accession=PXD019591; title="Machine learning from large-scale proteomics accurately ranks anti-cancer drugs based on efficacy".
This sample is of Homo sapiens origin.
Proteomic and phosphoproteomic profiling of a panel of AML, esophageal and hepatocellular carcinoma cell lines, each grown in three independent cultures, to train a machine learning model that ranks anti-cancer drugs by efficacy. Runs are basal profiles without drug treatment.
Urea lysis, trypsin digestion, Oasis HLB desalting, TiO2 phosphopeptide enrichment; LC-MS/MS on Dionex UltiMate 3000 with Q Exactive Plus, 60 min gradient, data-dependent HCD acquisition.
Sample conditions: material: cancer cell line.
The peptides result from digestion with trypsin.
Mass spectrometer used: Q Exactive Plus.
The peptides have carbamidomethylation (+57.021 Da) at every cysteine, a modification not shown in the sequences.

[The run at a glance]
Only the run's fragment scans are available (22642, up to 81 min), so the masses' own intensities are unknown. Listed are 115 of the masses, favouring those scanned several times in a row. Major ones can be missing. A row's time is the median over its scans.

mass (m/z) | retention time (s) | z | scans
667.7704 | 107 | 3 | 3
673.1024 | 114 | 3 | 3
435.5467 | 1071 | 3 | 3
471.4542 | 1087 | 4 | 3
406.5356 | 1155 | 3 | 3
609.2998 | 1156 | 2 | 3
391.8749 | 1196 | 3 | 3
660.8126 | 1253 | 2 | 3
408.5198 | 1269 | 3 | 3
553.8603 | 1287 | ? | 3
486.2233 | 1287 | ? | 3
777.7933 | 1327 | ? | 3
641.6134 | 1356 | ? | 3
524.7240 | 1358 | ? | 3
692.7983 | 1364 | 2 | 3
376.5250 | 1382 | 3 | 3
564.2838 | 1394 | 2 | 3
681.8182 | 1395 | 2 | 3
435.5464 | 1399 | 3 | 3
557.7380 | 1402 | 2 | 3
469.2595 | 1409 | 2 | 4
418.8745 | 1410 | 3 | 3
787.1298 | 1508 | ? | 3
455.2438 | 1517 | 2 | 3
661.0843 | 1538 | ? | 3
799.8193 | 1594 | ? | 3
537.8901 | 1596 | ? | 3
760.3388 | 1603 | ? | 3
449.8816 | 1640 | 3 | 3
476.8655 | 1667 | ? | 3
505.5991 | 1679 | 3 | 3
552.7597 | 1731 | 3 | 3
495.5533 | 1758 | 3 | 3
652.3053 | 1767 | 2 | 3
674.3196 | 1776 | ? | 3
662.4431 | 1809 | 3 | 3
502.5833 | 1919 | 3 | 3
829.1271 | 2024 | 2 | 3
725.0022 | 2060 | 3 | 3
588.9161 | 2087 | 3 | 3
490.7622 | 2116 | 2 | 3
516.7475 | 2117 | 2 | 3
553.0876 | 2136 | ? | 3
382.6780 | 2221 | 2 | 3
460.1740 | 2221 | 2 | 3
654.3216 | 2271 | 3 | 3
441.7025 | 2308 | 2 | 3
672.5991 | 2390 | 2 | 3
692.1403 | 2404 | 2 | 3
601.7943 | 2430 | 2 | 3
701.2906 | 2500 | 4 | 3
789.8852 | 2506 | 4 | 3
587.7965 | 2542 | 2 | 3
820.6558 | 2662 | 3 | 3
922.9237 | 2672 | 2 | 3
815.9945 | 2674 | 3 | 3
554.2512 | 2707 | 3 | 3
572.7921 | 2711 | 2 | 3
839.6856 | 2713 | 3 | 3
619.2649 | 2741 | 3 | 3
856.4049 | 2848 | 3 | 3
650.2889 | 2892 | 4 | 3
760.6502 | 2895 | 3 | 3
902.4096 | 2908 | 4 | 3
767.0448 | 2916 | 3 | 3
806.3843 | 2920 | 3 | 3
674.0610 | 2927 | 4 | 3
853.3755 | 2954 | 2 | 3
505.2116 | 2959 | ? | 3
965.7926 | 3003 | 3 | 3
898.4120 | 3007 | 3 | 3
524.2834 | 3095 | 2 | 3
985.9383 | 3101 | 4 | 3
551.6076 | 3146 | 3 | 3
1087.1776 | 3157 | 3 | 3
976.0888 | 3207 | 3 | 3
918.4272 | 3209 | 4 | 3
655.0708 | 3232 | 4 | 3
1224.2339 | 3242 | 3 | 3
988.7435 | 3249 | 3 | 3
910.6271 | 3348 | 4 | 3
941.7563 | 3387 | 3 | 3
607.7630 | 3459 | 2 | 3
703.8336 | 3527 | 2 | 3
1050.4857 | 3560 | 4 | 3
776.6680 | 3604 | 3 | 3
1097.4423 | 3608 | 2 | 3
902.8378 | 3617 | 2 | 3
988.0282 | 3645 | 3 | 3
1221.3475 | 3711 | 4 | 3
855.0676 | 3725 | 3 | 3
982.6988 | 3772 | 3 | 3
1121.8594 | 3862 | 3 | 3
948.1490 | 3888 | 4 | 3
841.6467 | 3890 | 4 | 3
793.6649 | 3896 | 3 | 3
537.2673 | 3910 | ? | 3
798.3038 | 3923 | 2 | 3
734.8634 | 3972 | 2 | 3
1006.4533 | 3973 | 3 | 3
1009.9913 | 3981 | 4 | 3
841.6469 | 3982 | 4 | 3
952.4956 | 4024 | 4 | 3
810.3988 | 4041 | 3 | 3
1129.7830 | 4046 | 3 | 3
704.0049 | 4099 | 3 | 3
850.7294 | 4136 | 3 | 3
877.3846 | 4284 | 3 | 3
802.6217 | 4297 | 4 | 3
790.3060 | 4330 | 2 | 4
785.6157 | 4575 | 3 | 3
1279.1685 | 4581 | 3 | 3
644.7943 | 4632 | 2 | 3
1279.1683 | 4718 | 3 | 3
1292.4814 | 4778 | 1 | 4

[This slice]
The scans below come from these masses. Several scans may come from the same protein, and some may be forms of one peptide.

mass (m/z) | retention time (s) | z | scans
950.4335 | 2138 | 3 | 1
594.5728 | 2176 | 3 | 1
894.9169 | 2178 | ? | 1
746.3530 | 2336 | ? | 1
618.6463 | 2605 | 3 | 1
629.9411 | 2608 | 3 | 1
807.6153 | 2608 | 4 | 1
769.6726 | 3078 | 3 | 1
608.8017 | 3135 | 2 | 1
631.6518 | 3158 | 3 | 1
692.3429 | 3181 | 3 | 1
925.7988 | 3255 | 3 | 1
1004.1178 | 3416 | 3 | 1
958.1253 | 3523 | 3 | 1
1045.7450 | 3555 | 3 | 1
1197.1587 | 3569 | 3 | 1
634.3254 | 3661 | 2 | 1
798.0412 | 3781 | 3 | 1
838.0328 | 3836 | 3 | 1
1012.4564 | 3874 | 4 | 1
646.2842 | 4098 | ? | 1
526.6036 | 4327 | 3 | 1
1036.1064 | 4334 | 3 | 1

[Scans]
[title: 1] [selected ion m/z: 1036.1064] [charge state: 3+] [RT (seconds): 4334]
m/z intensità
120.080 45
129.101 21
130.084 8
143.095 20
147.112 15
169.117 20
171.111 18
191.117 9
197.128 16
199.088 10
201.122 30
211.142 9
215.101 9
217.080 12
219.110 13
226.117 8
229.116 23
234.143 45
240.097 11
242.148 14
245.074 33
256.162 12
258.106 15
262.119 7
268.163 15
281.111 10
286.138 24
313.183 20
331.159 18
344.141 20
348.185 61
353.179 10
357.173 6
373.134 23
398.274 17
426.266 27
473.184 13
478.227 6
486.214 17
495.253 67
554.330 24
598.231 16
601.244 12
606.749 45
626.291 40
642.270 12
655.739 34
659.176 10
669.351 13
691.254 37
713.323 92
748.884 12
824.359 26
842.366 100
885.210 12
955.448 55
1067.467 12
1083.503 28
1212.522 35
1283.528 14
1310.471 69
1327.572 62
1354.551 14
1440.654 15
Leading candidate: AALGLQDS(+79.97)DDEDAAVDIDEQIESMFNSK
Probability: 0.99
Source protein: Probable ATP-dependent RNA helicase DDX46 (DDX46, Q7L014)
Annotation:
- 147.112: y1
- 234.143: y2
- 348.185: y3
- 495.253: y4
- 626.291: y5
- 713.323: y6
- 842.366: y7
- 955.448: y8
- 478.227: y8++
- 1083.503: y9
- 1327.572: y11
- 1440.654: y12
- 256.162: b3
- 313.183: b4
- 426.266: b5
- 554.330: b6
- 669.351: b7
- 1310.471: b12
- 129.101: y1-H2O
- 130.084: y1-NH3
- 331.159: y3-NH3
- 824.359: y7-H2O
- 1283.528: b13-H3PO4
- 1354.551: b14-H3PO4
- 398.274: a5
- 171.111: LG internal
- 201.122: DI-CO internal
- 215.101: VD internal
- 217.080: ES internal
- 229.116: DI internal
- 240.097: EQ-H2O internal
- 242.148: LQ internal
- 245.074: DE internal
- 258.106: EQ internal
- 286.138: AVD internal
- 344.141: DID internal
- 357.173: LQD internal
- 373.134: DEQ internal
- 473.184: DIDE internal
- 486.214: IDEQ internal
- 120.080: Imm-F

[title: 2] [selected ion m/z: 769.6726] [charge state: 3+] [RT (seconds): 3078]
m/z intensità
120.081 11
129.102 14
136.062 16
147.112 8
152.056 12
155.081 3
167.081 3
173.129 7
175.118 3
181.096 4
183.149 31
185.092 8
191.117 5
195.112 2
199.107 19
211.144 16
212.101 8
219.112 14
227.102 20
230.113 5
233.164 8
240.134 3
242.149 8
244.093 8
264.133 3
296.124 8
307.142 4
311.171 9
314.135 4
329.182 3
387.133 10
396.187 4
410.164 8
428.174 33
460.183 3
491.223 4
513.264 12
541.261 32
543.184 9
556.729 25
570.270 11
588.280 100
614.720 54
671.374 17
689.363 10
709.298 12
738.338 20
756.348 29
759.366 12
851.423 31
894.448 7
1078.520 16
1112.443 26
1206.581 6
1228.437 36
Leading candidate: QTVPSENIPLPECSS(+79.97)PPSCK
Probability: 0.70
Not ruled out: QTVPSENIPLPECS(+79.97)SPPSCK (prob. 0.20)
These differ only in where the modification sits.
Source protein: BRCA1-associated RING domain protein 1 (BARD1, Q99728)
Annotation under the best match:
- 147.112: y1
- 307.142: y2
- 491.223: y4
- 588.280: y5
- 1228.437: y10
- 614.720: y10++
- 230.113: b2
- 329.182: b3
- 513.264: b5
- 756.348: b7
- 129.102: y1-H2O
- 570.270: y5-H2O
- 212.101: b2-H2O
- 311.171: b3-H2O
- 738.338: b7-H2O
- 851.423: b8-H2O
- 167.081: PS-H2O internal
- 183.149: IP-CO internal
- 185.092: PS internal
- 195.112: PP internal
- 199.107: PE-CO internal
- 211.144: IP internal
- 227.102: PE internal
- 244.093: EN internal
- 296.124: PSE-H2O internal
- 314.135: PSE internal
- 387.133: PEC internal
- 428.174: PSEN internal
- 541.261: PSENI internal

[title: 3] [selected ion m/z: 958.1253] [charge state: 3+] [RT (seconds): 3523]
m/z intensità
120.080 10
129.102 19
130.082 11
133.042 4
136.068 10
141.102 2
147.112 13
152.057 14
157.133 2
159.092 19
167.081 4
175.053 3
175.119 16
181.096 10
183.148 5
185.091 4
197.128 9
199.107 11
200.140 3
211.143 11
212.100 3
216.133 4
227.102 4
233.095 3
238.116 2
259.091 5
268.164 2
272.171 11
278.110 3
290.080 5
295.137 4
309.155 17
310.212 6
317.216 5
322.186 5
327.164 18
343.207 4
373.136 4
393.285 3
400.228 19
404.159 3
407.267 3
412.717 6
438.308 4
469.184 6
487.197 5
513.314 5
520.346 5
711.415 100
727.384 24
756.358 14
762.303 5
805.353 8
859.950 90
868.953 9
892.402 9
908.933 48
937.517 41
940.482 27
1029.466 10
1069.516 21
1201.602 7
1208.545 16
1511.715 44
Leading candidate: CEKPVLPLPTQPS(+79.97)FEEGGDPTLGPAR
Probability: 0.90
Source protein: Zinc finger protein 469 (ZNF469, Q96JG9)
Annotation:
- 175.119: y1
- 343.207: y3
- 400.228: y4
- 513.314: y5
- 711.415: y7
- 940.482: y10
- 1069.516: y11
- 805.353: y15++
- 290.080: b2
- 727.384: b6
- 412.717: b7++
- 937.517: b8
- 1511.715: y15-H3PO4
- 756.358: y15-H3PO4++
- 133.042: a1
- 181.096: PT-H2O internal
- 183.148: LP-CO internal
- 197.128: PV internal
- 199.107: PT internal
- 211.143: LP internal
- 259.091: EE internal
- 268.164: LGP internal
- 309.155: PTQ-H2O internal
- 310.212: PVL internal
- 327.164: PTQ internal
- 373.136: EEGG internal
- 407.267: PVLP internal
- 438.308: KPVL internal
- 520.346: PVLPL internal
- 120.080: Imm-F

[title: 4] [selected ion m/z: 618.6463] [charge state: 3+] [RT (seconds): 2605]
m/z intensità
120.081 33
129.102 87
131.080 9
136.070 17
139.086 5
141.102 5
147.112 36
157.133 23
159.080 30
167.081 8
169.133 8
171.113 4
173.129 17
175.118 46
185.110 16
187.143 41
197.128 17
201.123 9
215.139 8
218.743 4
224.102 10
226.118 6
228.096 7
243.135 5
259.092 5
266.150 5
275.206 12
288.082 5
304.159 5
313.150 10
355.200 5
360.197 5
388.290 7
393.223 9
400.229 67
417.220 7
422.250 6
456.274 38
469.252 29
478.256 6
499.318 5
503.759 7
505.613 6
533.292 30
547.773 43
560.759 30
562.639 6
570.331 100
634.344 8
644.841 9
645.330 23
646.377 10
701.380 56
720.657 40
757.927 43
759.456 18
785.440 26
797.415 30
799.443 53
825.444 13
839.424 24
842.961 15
Leading candidate: AST(+79.97)LLRDEELEEIKK
Probability: 0.95
Not ruled out: AS(+79.97)TLLRDEELEEIKK (prob. 0.05)
These differ only in where the modification sits.
Source protein: Calcineurin B homologous protein 1 (CHP1, Q99653)
Annotation under the best match:
- 147.112: y1
- 275.206: y2
- 388.290: y3
- 646.377: y5
- 759.456: y6
- 644.841: y10++
- 701.380: y11++
- 757.927: y12++
- 505.613: y12+++
- 129.102: y1-H2O
- 499.318: y4-H2O
- 799.443: y13-H3PO4++
- 839.424: y13-H2O++
- 842.961: y14-H3PO4++
- 355.200: b4-H3PO4
- 131.080: a2

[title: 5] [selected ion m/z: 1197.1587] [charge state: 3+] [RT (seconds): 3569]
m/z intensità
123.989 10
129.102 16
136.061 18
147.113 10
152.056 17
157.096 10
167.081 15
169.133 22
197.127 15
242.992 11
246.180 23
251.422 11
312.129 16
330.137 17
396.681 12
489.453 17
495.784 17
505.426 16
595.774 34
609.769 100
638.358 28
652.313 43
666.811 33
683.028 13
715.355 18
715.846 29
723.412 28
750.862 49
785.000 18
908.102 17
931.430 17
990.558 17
Leading candidate: unidentified

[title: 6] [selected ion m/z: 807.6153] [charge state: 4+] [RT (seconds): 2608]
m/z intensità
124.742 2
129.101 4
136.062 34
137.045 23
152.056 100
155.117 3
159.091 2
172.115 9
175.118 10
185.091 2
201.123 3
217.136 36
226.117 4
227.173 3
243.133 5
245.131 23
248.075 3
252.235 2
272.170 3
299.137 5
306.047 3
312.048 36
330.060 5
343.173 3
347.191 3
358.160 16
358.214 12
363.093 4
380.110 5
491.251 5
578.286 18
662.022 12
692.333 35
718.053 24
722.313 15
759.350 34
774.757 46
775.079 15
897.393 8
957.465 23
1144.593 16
Leading candidate: MLLAAGSAASGNNHRDDDTAS(+79.97)VTSLNSSATGR
Probability: 0.15
Not ruled out: MLLAAGSAASGNNHRDDDTASVT(+79.97)SLNSSATGR (prob. 0.15); MLLAAGSAASGNNHRDDDTASVTS(+79.97)LNSSATGR (prob. 0.10); MLLAAGS(+79.97)AASGNNHRDDDTASVTSLNSSATGR (prob. 0.05); another sequence or form (prob. 0.55)
These differ only in where the modification sits.
Source protein: Transcription initiation factor TFIID subunit 1 (TAF1, P21675), if the peptide is right
Annotation under the best match:
- 175.118: y1
- 491.251: y5
- 578.286: y6
- 692.333: y7
- 245.131: b2
- 358.214: b3
- 217.136: a2

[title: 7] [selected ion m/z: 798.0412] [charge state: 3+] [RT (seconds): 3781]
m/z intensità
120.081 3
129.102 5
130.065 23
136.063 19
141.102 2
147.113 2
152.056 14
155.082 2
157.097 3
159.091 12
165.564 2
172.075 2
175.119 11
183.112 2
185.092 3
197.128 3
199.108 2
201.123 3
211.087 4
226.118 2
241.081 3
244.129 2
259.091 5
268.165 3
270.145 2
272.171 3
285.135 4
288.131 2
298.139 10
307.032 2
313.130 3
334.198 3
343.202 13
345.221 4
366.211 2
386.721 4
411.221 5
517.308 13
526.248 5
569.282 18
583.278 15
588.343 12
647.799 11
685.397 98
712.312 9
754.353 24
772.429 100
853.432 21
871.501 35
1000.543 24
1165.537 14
Leading candidate: VPAELDEVGS(+79.97)WEEVSPATAAVR
Probability: 0.99
Source protein: Rho GTPase-activating protein 27 (ARHGAP27, Q6ZUM4)
Annotation:
- 175.119: y1
- 345.221: y3
- 517.308: y5
- 588.343: y6
- 685.397: y7
- 343.202: y7++
- 772.429: y8
- 386.721: y8++
- 871.501: y9
- 1000.543: y10
- 197.128: b2
- 268.165: b3
- 754.353: b7
- 853.432: b8
- 334.198: y7-H2O++
- 1165.537: b11-H3PO4
- 129.102: VG-CO internal
- 157.097: VG internal
- 185.092: SP internal
- 226.118: ATA-H2O internal
- 241.081: EE-H2O internal
- 244.129: ATA internal
- 259.091: EE internal
- 270.145: PAT internal
- 298.139: PAE internal
- 411.221: PAEL internal
- 526.248: PAELD internal
- 159.091: Imm-W

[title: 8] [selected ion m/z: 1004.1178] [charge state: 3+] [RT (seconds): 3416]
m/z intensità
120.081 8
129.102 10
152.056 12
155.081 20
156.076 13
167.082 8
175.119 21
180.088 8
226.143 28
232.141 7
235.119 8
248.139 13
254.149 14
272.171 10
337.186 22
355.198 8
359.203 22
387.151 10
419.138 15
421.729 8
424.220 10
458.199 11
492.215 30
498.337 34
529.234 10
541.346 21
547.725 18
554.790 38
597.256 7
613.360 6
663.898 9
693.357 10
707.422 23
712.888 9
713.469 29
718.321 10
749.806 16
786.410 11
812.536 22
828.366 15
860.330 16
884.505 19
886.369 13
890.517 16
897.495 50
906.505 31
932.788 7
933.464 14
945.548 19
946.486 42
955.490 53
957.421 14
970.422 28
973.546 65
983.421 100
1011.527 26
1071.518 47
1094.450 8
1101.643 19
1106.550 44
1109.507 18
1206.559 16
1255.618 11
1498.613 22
Leading candidate: T(+79.97)PPRDLPTIPGVTSPSSDEPPMEASQSH
Probability: 0.85
Not ruled out: TPPRDLPT(+79.97)IPGVTSPSSDEPPMEASQSH (prob. 0.05)
These differ only in where the modification sits.
Source protein: Eukaryotic translation initiation factor 4E-binding protein 1 (EIF4EBP1, Q13541)
Annotation under the best match:
- 156.076: y1
- 458.199: y4
- 529.234: y5
- 886.369: y8
- 983.421: y9
- 492.215: y9++
- 1498.613: y14
- 749.806: y14++
- 970.422: y19++
- 1071.518: b9
- 1094.450: y10-H2O
- 547.725: y10-H2O++
- 973.546: b9-H3PO4
- 254.149: PGV internal
- 355.198: PGVT internal
- 387.151: PSSD internal
- 419.138: SSDE internal

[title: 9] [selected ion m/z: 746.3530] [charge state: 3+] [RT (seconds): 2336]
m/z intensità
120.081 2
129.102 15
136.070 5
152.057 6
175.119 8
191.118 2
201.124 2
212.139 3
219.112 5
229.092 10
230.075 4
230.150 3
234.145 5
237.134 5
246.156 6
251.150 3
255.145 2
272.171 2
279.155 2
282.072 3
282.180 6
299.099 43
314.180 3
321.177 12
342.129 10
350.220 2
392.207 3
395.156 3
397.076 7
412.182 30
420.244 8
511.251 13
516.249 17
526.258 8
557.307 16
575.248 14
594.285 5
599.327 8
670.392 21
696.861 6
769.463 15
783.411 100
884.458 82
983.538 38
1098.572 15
Leading candidate: KTS(+79.97)LDGSQNQDDVVLHVSSK
Probability: 0.50
Not ruled out: KTSLDGS(+79.97)QNQDDVVLHVSSK (prob. 0.35); another sequence or form (prob. 0.15)
These differ only in where the modification sits.
Source protein: Neuron navigator 3 (NAV3, Q8IVL0)
Annotation under the best match:
- 234.145: y2
- 321.177: y3
- 420.244: y4
- 557.307: y5
- 279.155: y5++
- 670.392: y6
- 769.463: y7
- 983.538: y9
- 1098.572: y10
- 230.150: b2
- 129.102: y1-H2O
- 212.139: b2-H2O
- 350.220: VLH internal

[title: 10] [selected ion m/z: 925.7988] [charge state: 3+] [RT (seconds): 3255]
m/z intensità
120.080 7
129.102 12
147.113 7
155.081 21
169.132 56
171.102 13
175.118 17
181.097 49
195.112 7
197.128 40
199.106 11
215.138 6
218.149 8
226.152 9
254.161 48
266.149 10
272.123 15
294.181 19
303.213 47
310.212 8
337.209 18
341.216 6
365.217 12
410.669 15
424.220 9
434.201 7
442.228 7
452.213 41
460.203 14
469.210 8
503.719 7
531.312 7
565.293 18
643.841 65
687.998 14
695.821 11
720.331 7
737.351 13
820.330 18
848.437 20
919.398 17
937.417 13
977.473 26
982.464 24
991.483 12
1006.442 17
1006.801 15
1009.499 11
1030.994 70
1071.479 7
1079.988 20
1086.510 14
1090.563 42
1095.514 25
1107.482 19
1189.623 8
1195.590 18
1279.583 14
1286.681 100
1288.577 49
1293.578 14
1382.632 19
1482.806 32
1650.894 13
Leading candidate: RPSTS(+79.97)QTVSTPAPVPVIESTEAIEAK
Probability: 0.40
Not ruled out: RPS(+79.97)TSQTVSTPAPVPVIESTEAIEAK (prob. 0.35); RPST(+79.97)SQTVSTPAPVPVIESTEAIEAK (prob. 0.20)
These differ only in where the modification sits.
Source protein: Nucleoprotein TPR (TPR, P12270)
Annotation under the best match:
- 147.113: y1
- 218.149: y2
- 531.312: y5
- 848.437: y8
- 977.473: y9
- 1090.563: y10
- 1189.623: y11
- 1286.681: y12
- 643.841: y12++
- 1482.806: y14
- 1650.894: y16
- 254.161: b2
- 171.102: b3++
- 937.417: b8
- 469.210: b8++
- 1293.578: b12
- 695.821: b13++
- 129.102: y1-H2O
- 820.330: b7-H2O
- 410.669: b7-H2O++
- 919.398: b8-H2O
- 460.203: b8-H2O++
- 1006.442: b9-H2O
- 503.719: b9-H2O++
- 1107.482: b10-H2O
- 169.132: PV-CO internal
- 181.097: TP-H2O internal
- 197.128: PV internal
- 199.106: TP internal
- 266.149: PAP internal
- 294.181: PVP internal
- 310.212: PVI internal
- 365.217: PAPV internal

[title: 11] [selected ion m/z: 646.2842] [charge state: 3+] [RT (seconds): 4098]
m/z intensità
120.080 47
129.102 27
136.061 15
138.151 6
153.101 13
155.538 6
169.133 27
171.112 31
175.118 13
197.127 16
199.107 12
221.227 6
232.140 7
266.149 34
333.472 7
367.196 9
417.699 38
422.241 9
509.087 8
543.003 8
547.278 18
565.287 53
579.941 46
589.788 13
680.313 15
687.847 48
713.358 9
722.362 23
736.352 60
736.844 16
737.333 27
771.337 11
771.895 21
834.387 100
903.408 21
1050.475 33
Leading candidate: TPVS(+79.97)PVKFS(+79.97)PGDFWGR
Probability: 0.98
Source protein: Ribosomal protein S6 kinase beta-1 (RPS6KB1, P23443)
Annotation:
- 175.118: y1
- 232.140: y2
- 565.287: y4
- 680.313: y5
- 737.333: y6
- 834.387: y7
- 417.699: y7++
- 736.844: y12++
- 199.107: b2
- 547.278: y4-H2O
- 903.408: y8-H3PO4
- 1050.475: y9-H3PO4
- 589.788: y10-H3PO4++
- 687.847: y12-H3PO4++
- 367.196: b4-H3PO4
- 171.112: a2
- 169.133: PV-CO internal
- 197.127: PV internal
- 120.080: Imm-F

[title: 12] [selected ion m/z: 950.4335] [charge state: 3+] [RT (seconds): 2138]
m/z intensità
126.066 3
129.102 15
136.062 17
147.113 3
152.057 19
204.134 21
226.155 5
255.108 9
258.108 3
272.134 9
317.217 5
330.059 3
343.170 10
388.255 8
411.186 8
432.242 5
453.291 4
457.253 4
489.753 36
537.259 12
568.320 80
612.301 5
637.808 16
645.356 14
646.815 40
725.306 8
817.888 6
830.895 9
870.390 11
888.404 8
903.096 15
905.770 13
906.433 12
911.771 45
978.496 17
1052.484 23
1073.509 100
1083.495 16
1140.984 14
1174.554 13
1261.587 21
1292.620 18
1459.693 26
Leading candidate: DRAPKPPTDGSTS(+79.97)PTSTPSEDQEALGK
Probability: 0.95
Source protein: Lysine-specific demethylase 2B (KDM2B, Q8NHM5)
Annotation:
- 147.113: y1
- 204.134: y2
- 317.217: y3
- 388.255: y4
- 645.356: y6
- 1073.509: y10
- 537.259: y10++
- 1174.554: y11
- 1261.587: y12
- 1459.693: y14
- 272.134: b2
- 343.170: b3
- 568.320: b5
- 432.242: b8++
- 978.496: b9
- 489.753: b9++
- 612.301: b12++
- 129.102: y1-H2O
- 255.108: b2-NH3
- 1292.620: b13-H3PO4
- 646.815: b13-H3PO4++
- 226.155: PK internal
- 258.108: QE internal
- 411.186: PPTD internal
- 453.291: RAPK internal

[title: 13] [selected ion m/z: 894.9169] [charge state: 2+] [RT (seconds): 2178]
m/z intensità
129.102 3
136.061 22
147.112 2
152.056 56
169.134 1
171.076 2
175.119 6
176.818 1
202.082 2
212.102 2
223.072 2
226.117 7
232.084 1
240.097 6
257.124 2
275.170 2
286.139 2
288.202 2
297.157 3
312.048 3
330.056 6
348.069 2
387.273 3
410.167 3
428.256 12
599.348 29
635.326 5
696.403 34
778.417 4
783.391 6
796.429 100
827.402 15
Leading candidate: QQSTPQAANS(+79.97)PPNLGAK
Probability: 0.50
Not ruled out: QQST(+79.97)PQAANSPPNLGAK (prob. 0.30); QQS(+79.97)TPQAANSPPNLGAK (prob. 0.10)
These differ only in where the modification sits.
Source protein: Lysine-specific demethylase 3A (KDM3A, Q9Y4C1)
Annotation under the best match:
- 147.112: y1
- 275.170: y3
- 599.348: y6
- 696.403: y7
- 257.124: b2
- 129.102: y1-H2O
- 240.097: b2-NH3
- 286.139: STP internal
- 297.157: PQA internal

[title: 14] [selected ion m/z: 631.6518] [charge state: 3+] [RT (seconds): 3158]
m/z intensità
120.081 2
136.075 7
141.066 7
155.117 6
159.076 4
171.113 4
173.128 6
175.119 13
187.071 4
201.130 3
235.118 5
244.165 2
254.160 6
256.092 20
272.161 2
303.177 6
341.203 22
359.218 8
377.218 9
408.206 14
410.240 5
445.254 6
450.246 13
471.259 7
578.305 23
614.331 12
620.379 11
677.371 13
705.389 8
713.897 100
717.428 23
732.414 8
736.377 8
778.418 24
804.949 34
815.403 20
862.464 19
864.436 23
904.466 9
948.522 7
Leading candidate: ADS(+79.97)LPRPQGITVQFAGR
Probability: 0.99
Source protein: Proline and serine-rich protein 2 (PROSER2, Q86WR7)
Annotation:
- 175.119: y1
- 303.177: y3
- 450.246: y4
- 578.305: y5
- 677.371: y6
- 778.418: y7
- 948.522: y9
- 713.897: y13++
- 187.071: b2
- 705.389: y13-NH3++
- 804.949: y15-H3PO4++
- 862.464: y16-H3PO4++
- 256.092: b3-H3PO4
- 904.466: b9-H3PO4
- 159.076: a2
- 171.113: GI internal
- 254.160: PR internal
- 272.161: GIT internal
- 120.081: Imm-F

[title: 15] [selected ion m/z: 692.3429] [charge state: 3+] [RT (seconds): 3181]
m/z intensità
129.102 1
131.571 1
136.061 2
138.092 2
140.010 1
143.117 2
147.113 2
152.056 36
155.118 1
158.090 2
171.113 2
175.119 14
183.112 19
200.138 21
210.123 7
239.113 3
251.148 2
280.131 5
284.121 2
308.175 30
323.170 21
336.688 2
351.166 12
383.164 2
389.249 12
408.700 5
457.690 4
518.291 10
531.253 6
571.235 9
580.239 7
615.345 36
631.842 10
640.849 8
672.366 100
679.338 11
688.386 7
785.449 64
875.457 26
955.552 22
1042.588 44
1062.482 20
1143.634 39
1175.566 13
Leading candidate: QVS(+79.97)ASELHTSGILGPETLR
Probability: 0.50
Not ruled out: QVSAS(+79.97)ELHTSGILGPETLR (prob. 0.45)
These differ only in where the modification sits.
Source protein: Epiplakin (EPPK1, P58107)
Annotation under the best match:
- 175.119: y1
- 389.249: y3
- 518.291: y4
- 615.345: y5
- 308.175: y5++
- 672.366: y6
- 336.688: y6++
- 785.449: y7
- 955.552: y9
- 1042.588: y10
- 1143.634: y11
- 640.849: y12++
- 158.090: y1-NH3
- 631.842: y12-H2O++
- 688.386: y13-H2O++
- 875.457: y17-H3PO4++
- 210.123: b2-H2O
- 457.690: b8-H2O++
- 580.239: b11-H2O++
- 200.138: a2
- 143.117: GI-CO internal
- 171.113: GI internal
- 239.113: HT internal
- 251.148: LH internal
- 383.164: HTSG internal

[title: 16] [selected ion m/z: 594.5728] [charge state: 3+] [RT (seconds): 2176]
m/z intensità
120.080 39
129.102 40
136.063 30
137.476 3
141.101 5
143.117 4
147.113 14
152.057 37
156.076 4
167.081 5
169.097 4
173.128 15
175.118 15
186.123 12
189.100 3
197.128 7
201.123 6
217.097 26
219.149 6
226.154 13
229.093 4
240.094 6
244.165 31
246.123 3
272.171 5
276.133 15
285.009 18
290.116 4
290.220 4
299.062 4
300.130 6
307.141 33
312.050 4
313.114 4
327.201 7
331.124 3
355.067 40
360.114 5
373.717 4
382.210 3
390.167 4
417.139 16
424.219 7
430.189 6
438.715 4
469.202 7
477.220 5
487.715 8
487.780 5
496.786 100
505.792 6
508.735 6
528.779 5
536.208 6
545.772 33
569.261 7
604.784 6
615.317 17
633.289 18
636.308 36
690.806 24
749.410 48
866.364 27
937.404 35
Leading candidate: S(+79.97)SFDGASLASDKNDCK
Probability: 0.60
Not ruled out: SS(+79.97)FDGASLASDKNDCK (prob. 0.35)
These differ only in where the modification sits.
Source protein: GRAM domain-containing protein 2B (GRAMD2B, Q96HH9)
Annotation under the best match:
- 147.113: y1
- 307.141: y2
- 536.208: y4
- 390.167: y6++
- 866.364: y7
- 937.404: y8
- 469.202: y8++
- 569.261: y10++
- 604.784: y11++
- 633.289: y12++
- 690.806: y13++
- 129.102: y1-H2O
- 290.116: y2-NH3
- 331.124: DGAS internal
- 120.080: Imm-F

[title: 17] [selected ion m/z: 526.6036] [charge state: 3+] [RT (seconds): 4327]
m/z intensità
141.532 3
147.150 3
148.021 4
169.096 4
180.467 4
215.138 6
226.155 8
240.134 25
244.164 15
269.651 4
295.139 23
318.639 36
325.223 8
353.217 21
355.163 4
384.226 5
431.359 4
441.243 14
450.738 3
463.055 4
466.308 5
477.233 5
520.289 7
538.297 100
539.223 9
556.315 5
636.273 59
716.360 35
Leading candidate: LTFDPAALLPGAS(+79.97)PK
Probability: 0.99
Source protein: CapZ-interacting protein (RCSD1, Q6JBY9)
Annotation:
- 244.164: y2
- 539.223: y5
- 636.273: y6
- 318.639: y6++
- 215.138: b2
- 477.233: b4
- 716.360: b7
- 226.155: y2-H2O
- 384.226: y4-H3PO4
- 441.243: y5-H3PO4
- 538.297: y6-H3PO4
- 269.651: y6-H3PO4++
- 169.096: PA internal
- 240.134: PAA internal
- 353.217: PAAL internal
- 355.163: DPAA internal

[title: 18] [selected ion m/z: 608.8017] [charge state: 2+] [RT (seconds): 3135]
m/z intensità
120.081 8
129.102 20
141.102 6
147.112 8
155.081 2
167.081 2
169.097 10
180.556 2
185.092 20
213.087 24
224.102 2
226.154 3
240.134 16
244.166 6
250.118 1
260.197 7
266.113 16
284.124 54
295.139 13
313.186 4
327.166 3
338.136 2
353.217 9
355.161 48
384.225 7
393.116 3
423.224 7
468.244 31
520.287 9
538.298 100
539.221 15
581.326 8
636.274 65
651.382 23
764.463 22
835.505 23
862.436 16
Against scan 17, the neutral mass is about 361.20 Da lighter. Shared peaks include scan 17's y2, y5 and y6. Shifted by that mass: that scan's b7 to 355.161 (b4 here).
Leading candidate: DPAALLPGAS(+79.97)PK
Probability: 0.99
Source protein: CapZ-interacting protein (RCSD1, Q6JBY9)
Annotation:
- 147.112: y1
- 244.166: y2
- 539.221: y5
- 636.274: y6
- 862.436: y8
- 213.087: b2
- 284.124: b3
- 355.161: b4
- 468.244: b5
- 581.326: b6
- 129.102: y1-H2O
- 226.154: y2-H2O
- 313.186: y3-H3PO4
- 384.225: y4-H3PO4
- 538.298: y6-H3PO4
- 651.382: y7-H3PO4
- 764.463: y8-H3PO4
- 835.505: y9-H3PO4
- 266.113: b3-H2O
- 185.092: a2
- 327.166: a4
- 141.102: PA-CO internal
- 155.081: PG internal
- 169.097: PA internal
- 240.134: PAA internal
- 353.217: PAAL internal
- 393.116: PGAS(+79.97) internal

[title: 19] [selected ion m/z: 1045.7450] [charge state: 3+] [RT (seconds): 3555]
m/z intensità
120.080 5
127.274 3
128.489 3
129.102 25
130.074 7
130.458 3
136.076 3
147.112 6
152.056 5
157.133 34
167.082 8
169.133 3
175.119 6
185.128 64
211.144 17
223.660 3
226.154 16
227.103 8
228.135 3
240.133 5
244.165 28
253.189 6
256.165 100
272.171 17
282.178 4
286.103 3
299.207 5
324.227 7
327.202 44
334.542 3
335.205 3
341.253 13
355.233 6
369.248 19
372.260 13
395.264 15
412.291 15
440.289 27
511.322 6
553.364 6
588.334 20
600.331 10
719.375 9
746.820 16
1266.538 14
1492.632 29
Leading candidate: LAALALAS(+79.97)S(+79.97)ENSSST(+79.97)PEECEEMSEKPK
Probability: 0.05
Not ruled out: LAALALAS(+79.97)SENSS(+79.97)ST(+79.97)PEECEEMSEKPK (prob. 0.05); LAALALAS(+79.97)SENS(+79.97)SST(+79.97)PEECEEMSEKPK (prob. 0.05); LAALALAS(+79.97)S(+79.97)ENSS(+79.97)STPEECEEMSEKPK (prob. 0.05); another sequence or form (prob. 0.80)
These differ only in where the modification sits.
Source protein: Nucleolar protein 56 (NOP56, O00567), if the peptide is right
Annotation under the best match:
- 147.112: y1
- 244.165: y2
- 372.260: y3
- 588.334: y5
- 719.375: y6
- 1266.538: y10
- 1492.632: y12
- 746.820: y12++
- 185.128: b2
- 256.165: b3
- 369.248: b4
- 440.289: b5
- 553.364: b6
- 129.102: y1-H2O
- 226.154: y2-H2O
- 355.233: y3-NH3
- 157.133: a2
- 341.253: a4
- 412.291: a5
- 227.103: PE internal
- 327.202: AALA internal

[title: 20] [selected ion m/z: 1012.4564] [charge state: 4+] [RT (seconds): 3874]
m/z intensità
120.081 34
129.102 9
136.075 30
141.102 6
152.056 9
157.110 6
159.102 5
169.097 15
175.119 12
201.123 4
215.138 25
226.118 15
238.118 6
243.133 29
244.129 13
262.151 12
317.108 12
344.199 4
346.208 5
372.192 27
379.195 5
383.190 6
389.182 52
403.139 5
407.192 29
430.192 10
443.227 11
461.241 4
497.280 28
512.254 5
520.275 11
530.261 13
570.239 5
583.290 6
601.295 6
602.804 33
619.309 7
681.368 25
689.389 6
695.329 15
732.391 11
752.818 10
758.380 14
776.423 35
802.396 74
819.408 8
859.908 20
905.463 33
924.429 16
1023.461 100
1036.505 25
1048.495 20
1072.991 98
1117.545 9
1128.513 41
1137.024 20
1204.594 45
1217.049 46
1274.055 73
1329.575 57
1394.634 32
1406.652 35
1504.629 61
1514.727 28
Leading candidate: ELFASALSNDLLQNCQVS(+79.97)EEDGRGEPAMESSQIVSR
Probability: 0.99
Source protein: Pericentriolar material 1 protein (PCM1, Q15154)
Annotation:
- 175.119: y1
- 262.151: y2
- 689.389: y6
- 776.423: y7
- 905.463: y8
- 1036.505: y9
- 1204.594: y11
- 602.804: y11++
- 802.396: y15++
- 859.908: y16++
- 924.429: y17++
- 243.133: b2
- 461.241: b4
- 619.309: b6
- 732.391: b7
- 1048.495: b10
- 157.110: y1-H2O
- 344.199: y3-NH3
- 1023.461: y19-H3PO4++
- 1072.991: y20-H3PO4++
- 1137.024: y21-H3PO4++
- 1217.049: y22-H3PO4++
- 1274.055: y23-H3PO4++
- 1394.634: y25-H3PO4++
- 372.192: b3-H2O
- 443.227: b4-H2O
- 530.261: b5-H2O
- 601.295: b6-H2O
- 215.138: a2
- 141.102: PA-CO internal
- 169.097: PA internal
- 201.123: LS internal
- 317.108: SND internal
- 403.139: QNC internal
- 430.192: LSND internal
- 120.081: Imm-F

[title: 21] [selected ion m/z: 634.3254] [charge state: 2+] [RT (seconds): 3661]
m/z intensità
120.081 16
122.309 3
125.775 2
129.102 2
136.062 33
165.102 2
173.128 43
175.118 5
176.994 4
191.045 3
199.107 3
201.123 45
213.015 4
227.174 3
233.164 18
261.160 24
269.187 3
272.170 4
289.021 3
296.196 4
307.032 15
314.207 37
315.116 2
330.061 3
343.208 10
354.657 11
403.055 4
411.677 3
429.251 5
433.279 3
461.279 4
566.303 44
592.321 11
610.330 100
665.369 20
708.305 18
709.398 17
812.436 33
Leading candidate: SILFVPT(+79.97)SAPR
Probability: 0.50
Not ruled out: SILFVPTS(+79.97)APR (prob. 0.45)
These differ only in where the modification sits.
Source protein: Endoplasmin (HSP90B1, P14625)
Annotation under the best match:
- 175.118: y1
- 272.170: y2
- 343.208: y3
- 708.305: y6
- 354.657: y6++
- 201.123: b2
- 314.207: b3
- 461.279: b4
- 610.330: y6-H3PO4
- 709.398: y7-H3PO4
- 296.196: b3-H2O
- 173.128: a2
- 433.279: a4
- 227.174: IL internal
- 233.164: LF-CO internal
- 261.160: LF internal
- 120.081: Imm-F

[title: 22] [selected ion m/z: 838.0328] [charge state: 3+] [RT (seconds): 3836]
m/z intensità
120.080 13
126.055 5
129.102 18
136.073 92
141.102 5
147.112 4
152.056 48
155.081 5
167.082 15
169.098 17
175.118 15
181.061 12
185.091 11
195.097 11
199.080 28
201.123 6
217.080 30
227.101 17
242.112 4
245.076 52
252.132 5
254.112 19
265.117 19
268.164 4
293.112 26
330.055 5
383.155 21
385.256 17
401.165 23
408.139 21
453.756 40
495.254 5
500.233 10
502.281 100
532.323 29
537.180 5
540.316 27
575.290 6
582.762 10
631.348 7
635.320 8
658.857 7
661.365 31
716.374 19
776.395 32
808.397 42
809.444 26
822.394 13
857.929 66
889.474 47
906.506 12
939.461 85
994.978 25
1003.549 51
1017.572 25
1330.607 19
Leading candidate: DEYEYVS(+79.97)DDGELKIDEFPIR
Probability: 0.99
Source protein: Lysine-specific demethylase PHF2 (PHF2, O75151)
Annotation:
- 175.118: y1
- 385.256: y3
- 532.323: y4
- 661.365: y5
- 776.395: y6
- 889.474: y7
- 1017.572: y8
- 658.857: y11++
- 716.374: y12++
- 245.076: b2
- 408.139: b3
- 537.180: b4
- 808.397: y14-H3PO4++
- 857.929: y15-H3PO4++
- 939.461: y16-H3PO4++
- 217.080: a2
- 265.117: EY-CO internal
- 293.112: EY internal
- 120.080: Imm-F
- 136.073: Imm-Y

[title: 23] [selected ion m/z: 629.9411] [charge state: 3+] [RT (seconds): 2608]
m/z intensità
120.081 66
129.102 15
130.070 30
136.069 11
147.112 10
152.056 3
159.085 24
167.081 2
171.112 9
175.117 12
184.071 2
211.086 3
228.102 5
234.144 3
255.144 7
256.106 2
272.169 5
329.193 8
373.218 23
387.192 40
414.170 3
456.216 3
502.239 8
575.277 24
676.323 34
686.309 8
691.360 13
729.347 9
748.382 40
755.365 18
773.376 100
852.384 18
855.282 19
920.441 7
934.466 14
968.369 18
Leading candidate: KNSS(+79.97)QDDLFPTSDTPR
Probability: 0.50
Not ruled out: KNS(+79.97)SQDDLFPTSDTPR (prob. 0.45)
These differ only in where the modification sits.
Source protein: RNA polymerase II-associated protein 3 (RPAP3, Q9H6T3)
Annotation under the best match:
- 175.117: y1
- 272.169: y2
- 373.218: y3
- 575.277: y5
- 676.323: y6
- 773.376: y7
- 387.192: y7++
- 920.441: y8
- 855.282: b7
- 968.369: b8
- 255.144: y2-NH3
- 755.365: y7-H2O
- 120.081: Imm-F

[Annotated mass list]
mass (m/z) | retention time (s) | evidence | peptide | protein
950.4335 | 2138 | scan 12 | DRAPKPPTDGSTS(+79.97)PTSTPSEDQEALGK | KDM2B
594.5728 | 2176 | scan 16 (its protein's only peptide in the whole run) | S(+79.97)SFDGASLASDKNDCK (site uncertain) | GRAMD2B (rests on one peptide)
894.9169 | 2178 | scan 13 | QQSTPQAANS(+79.97)PPNLGAK (site uncertain) | KDM3A
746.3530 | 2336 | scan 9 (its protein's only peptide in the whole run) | KTS(+79.97)LDGSQNQDDVVLHVSSK (site uncertain) | NAV3 (rests on one peptide)
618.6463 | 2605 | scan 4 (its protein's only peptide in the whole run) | AST(+79.97)LLRDEELEEIKK (site uncertain) | CHP1 (rests on one peptide)
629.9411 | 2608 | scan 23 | KNSS(+79.97)QDDLFPTSDTPR (site uncertain) | RPAP3
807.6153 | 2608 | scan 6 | MLLAAGSAASGNNHRDDDTAS(+79.97)VTSLNSSATGR (only a guess) | TAF1, if the peptide is right
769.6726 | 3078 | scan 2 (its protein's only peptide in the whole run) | QTVPSENIPLPECSS(+79.97)PPSCK (site uncertain) | BARD1 (rests on one peptide)
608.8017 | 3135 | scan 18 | DPAALLPGAS(+79.97)PK | RCSD1
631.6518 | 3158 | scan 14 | ADS(+79.97)LPRPQGITVQFAGR | PROSER2
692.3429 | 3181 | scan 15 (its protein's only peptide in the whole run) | QVS(+79.97)ASELHTSGILGPETLR (site uncertain) | EPPK1 (rests on one peptide)
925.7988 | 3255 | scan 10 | RPSTS(+79.97)QTVSTPAPVPVIESTEAIEAK (site uncertain) | TPR
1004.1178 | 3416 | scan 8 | T(+79.97)PPRDLPTIPGVTSPSSDEPPMEASQSH (site uncertain) | EIF4EBP1
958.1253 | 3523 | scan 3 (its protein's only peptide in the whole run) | CEKPVLPLPTQPS(+79.97)FEEGGDPTLGPAR | ZNF469 (rests on one peptide)
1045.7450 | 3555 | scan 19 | LAALALAS(+79.97)S(+79.97)ENSSST(+79.97)PEECEEMSEKPK (only a guess) | NOP56, if the peptide is right
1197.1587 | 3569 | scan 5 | unknown | -
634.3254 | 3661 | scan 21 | SILFVPT(+79.97)SAPR (site uncertain) | HSP90B1
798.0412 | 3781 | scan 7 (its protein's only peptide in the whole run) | VPAELDEVGS(+79.97)WEEVSPATAAVR | ARHGAP27 (rests on one peptide)
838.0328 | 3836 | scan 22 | DEYEYVS(+79.97)DDGELKIDEFPIR | PHF2
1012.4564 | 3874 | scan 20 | ELFASALSNDLLQNCQVS(+79.97)EEDGRGEPAMESSQIVSR | PCM1
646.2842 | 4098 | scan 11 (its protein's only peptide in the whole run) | TPVS(+79.97)PVKFS(+79.97)PGDFWGR | RPS6KB1 (rests on one peptide)
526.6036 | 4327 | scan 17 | LTFDPAALLPGAS(+79.97)PK | RCSD1
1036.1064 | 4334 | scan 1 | AALGLQDS(+79.97)DDEDAAVDIDEQIESMFNSK | DDX46

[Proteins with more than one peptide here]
- Scans 17 and 18: 2 peptides of CapZ-interacting protein (RCSD1, Q6JBY9). These scans cover residues 93-107 of its 416 residues.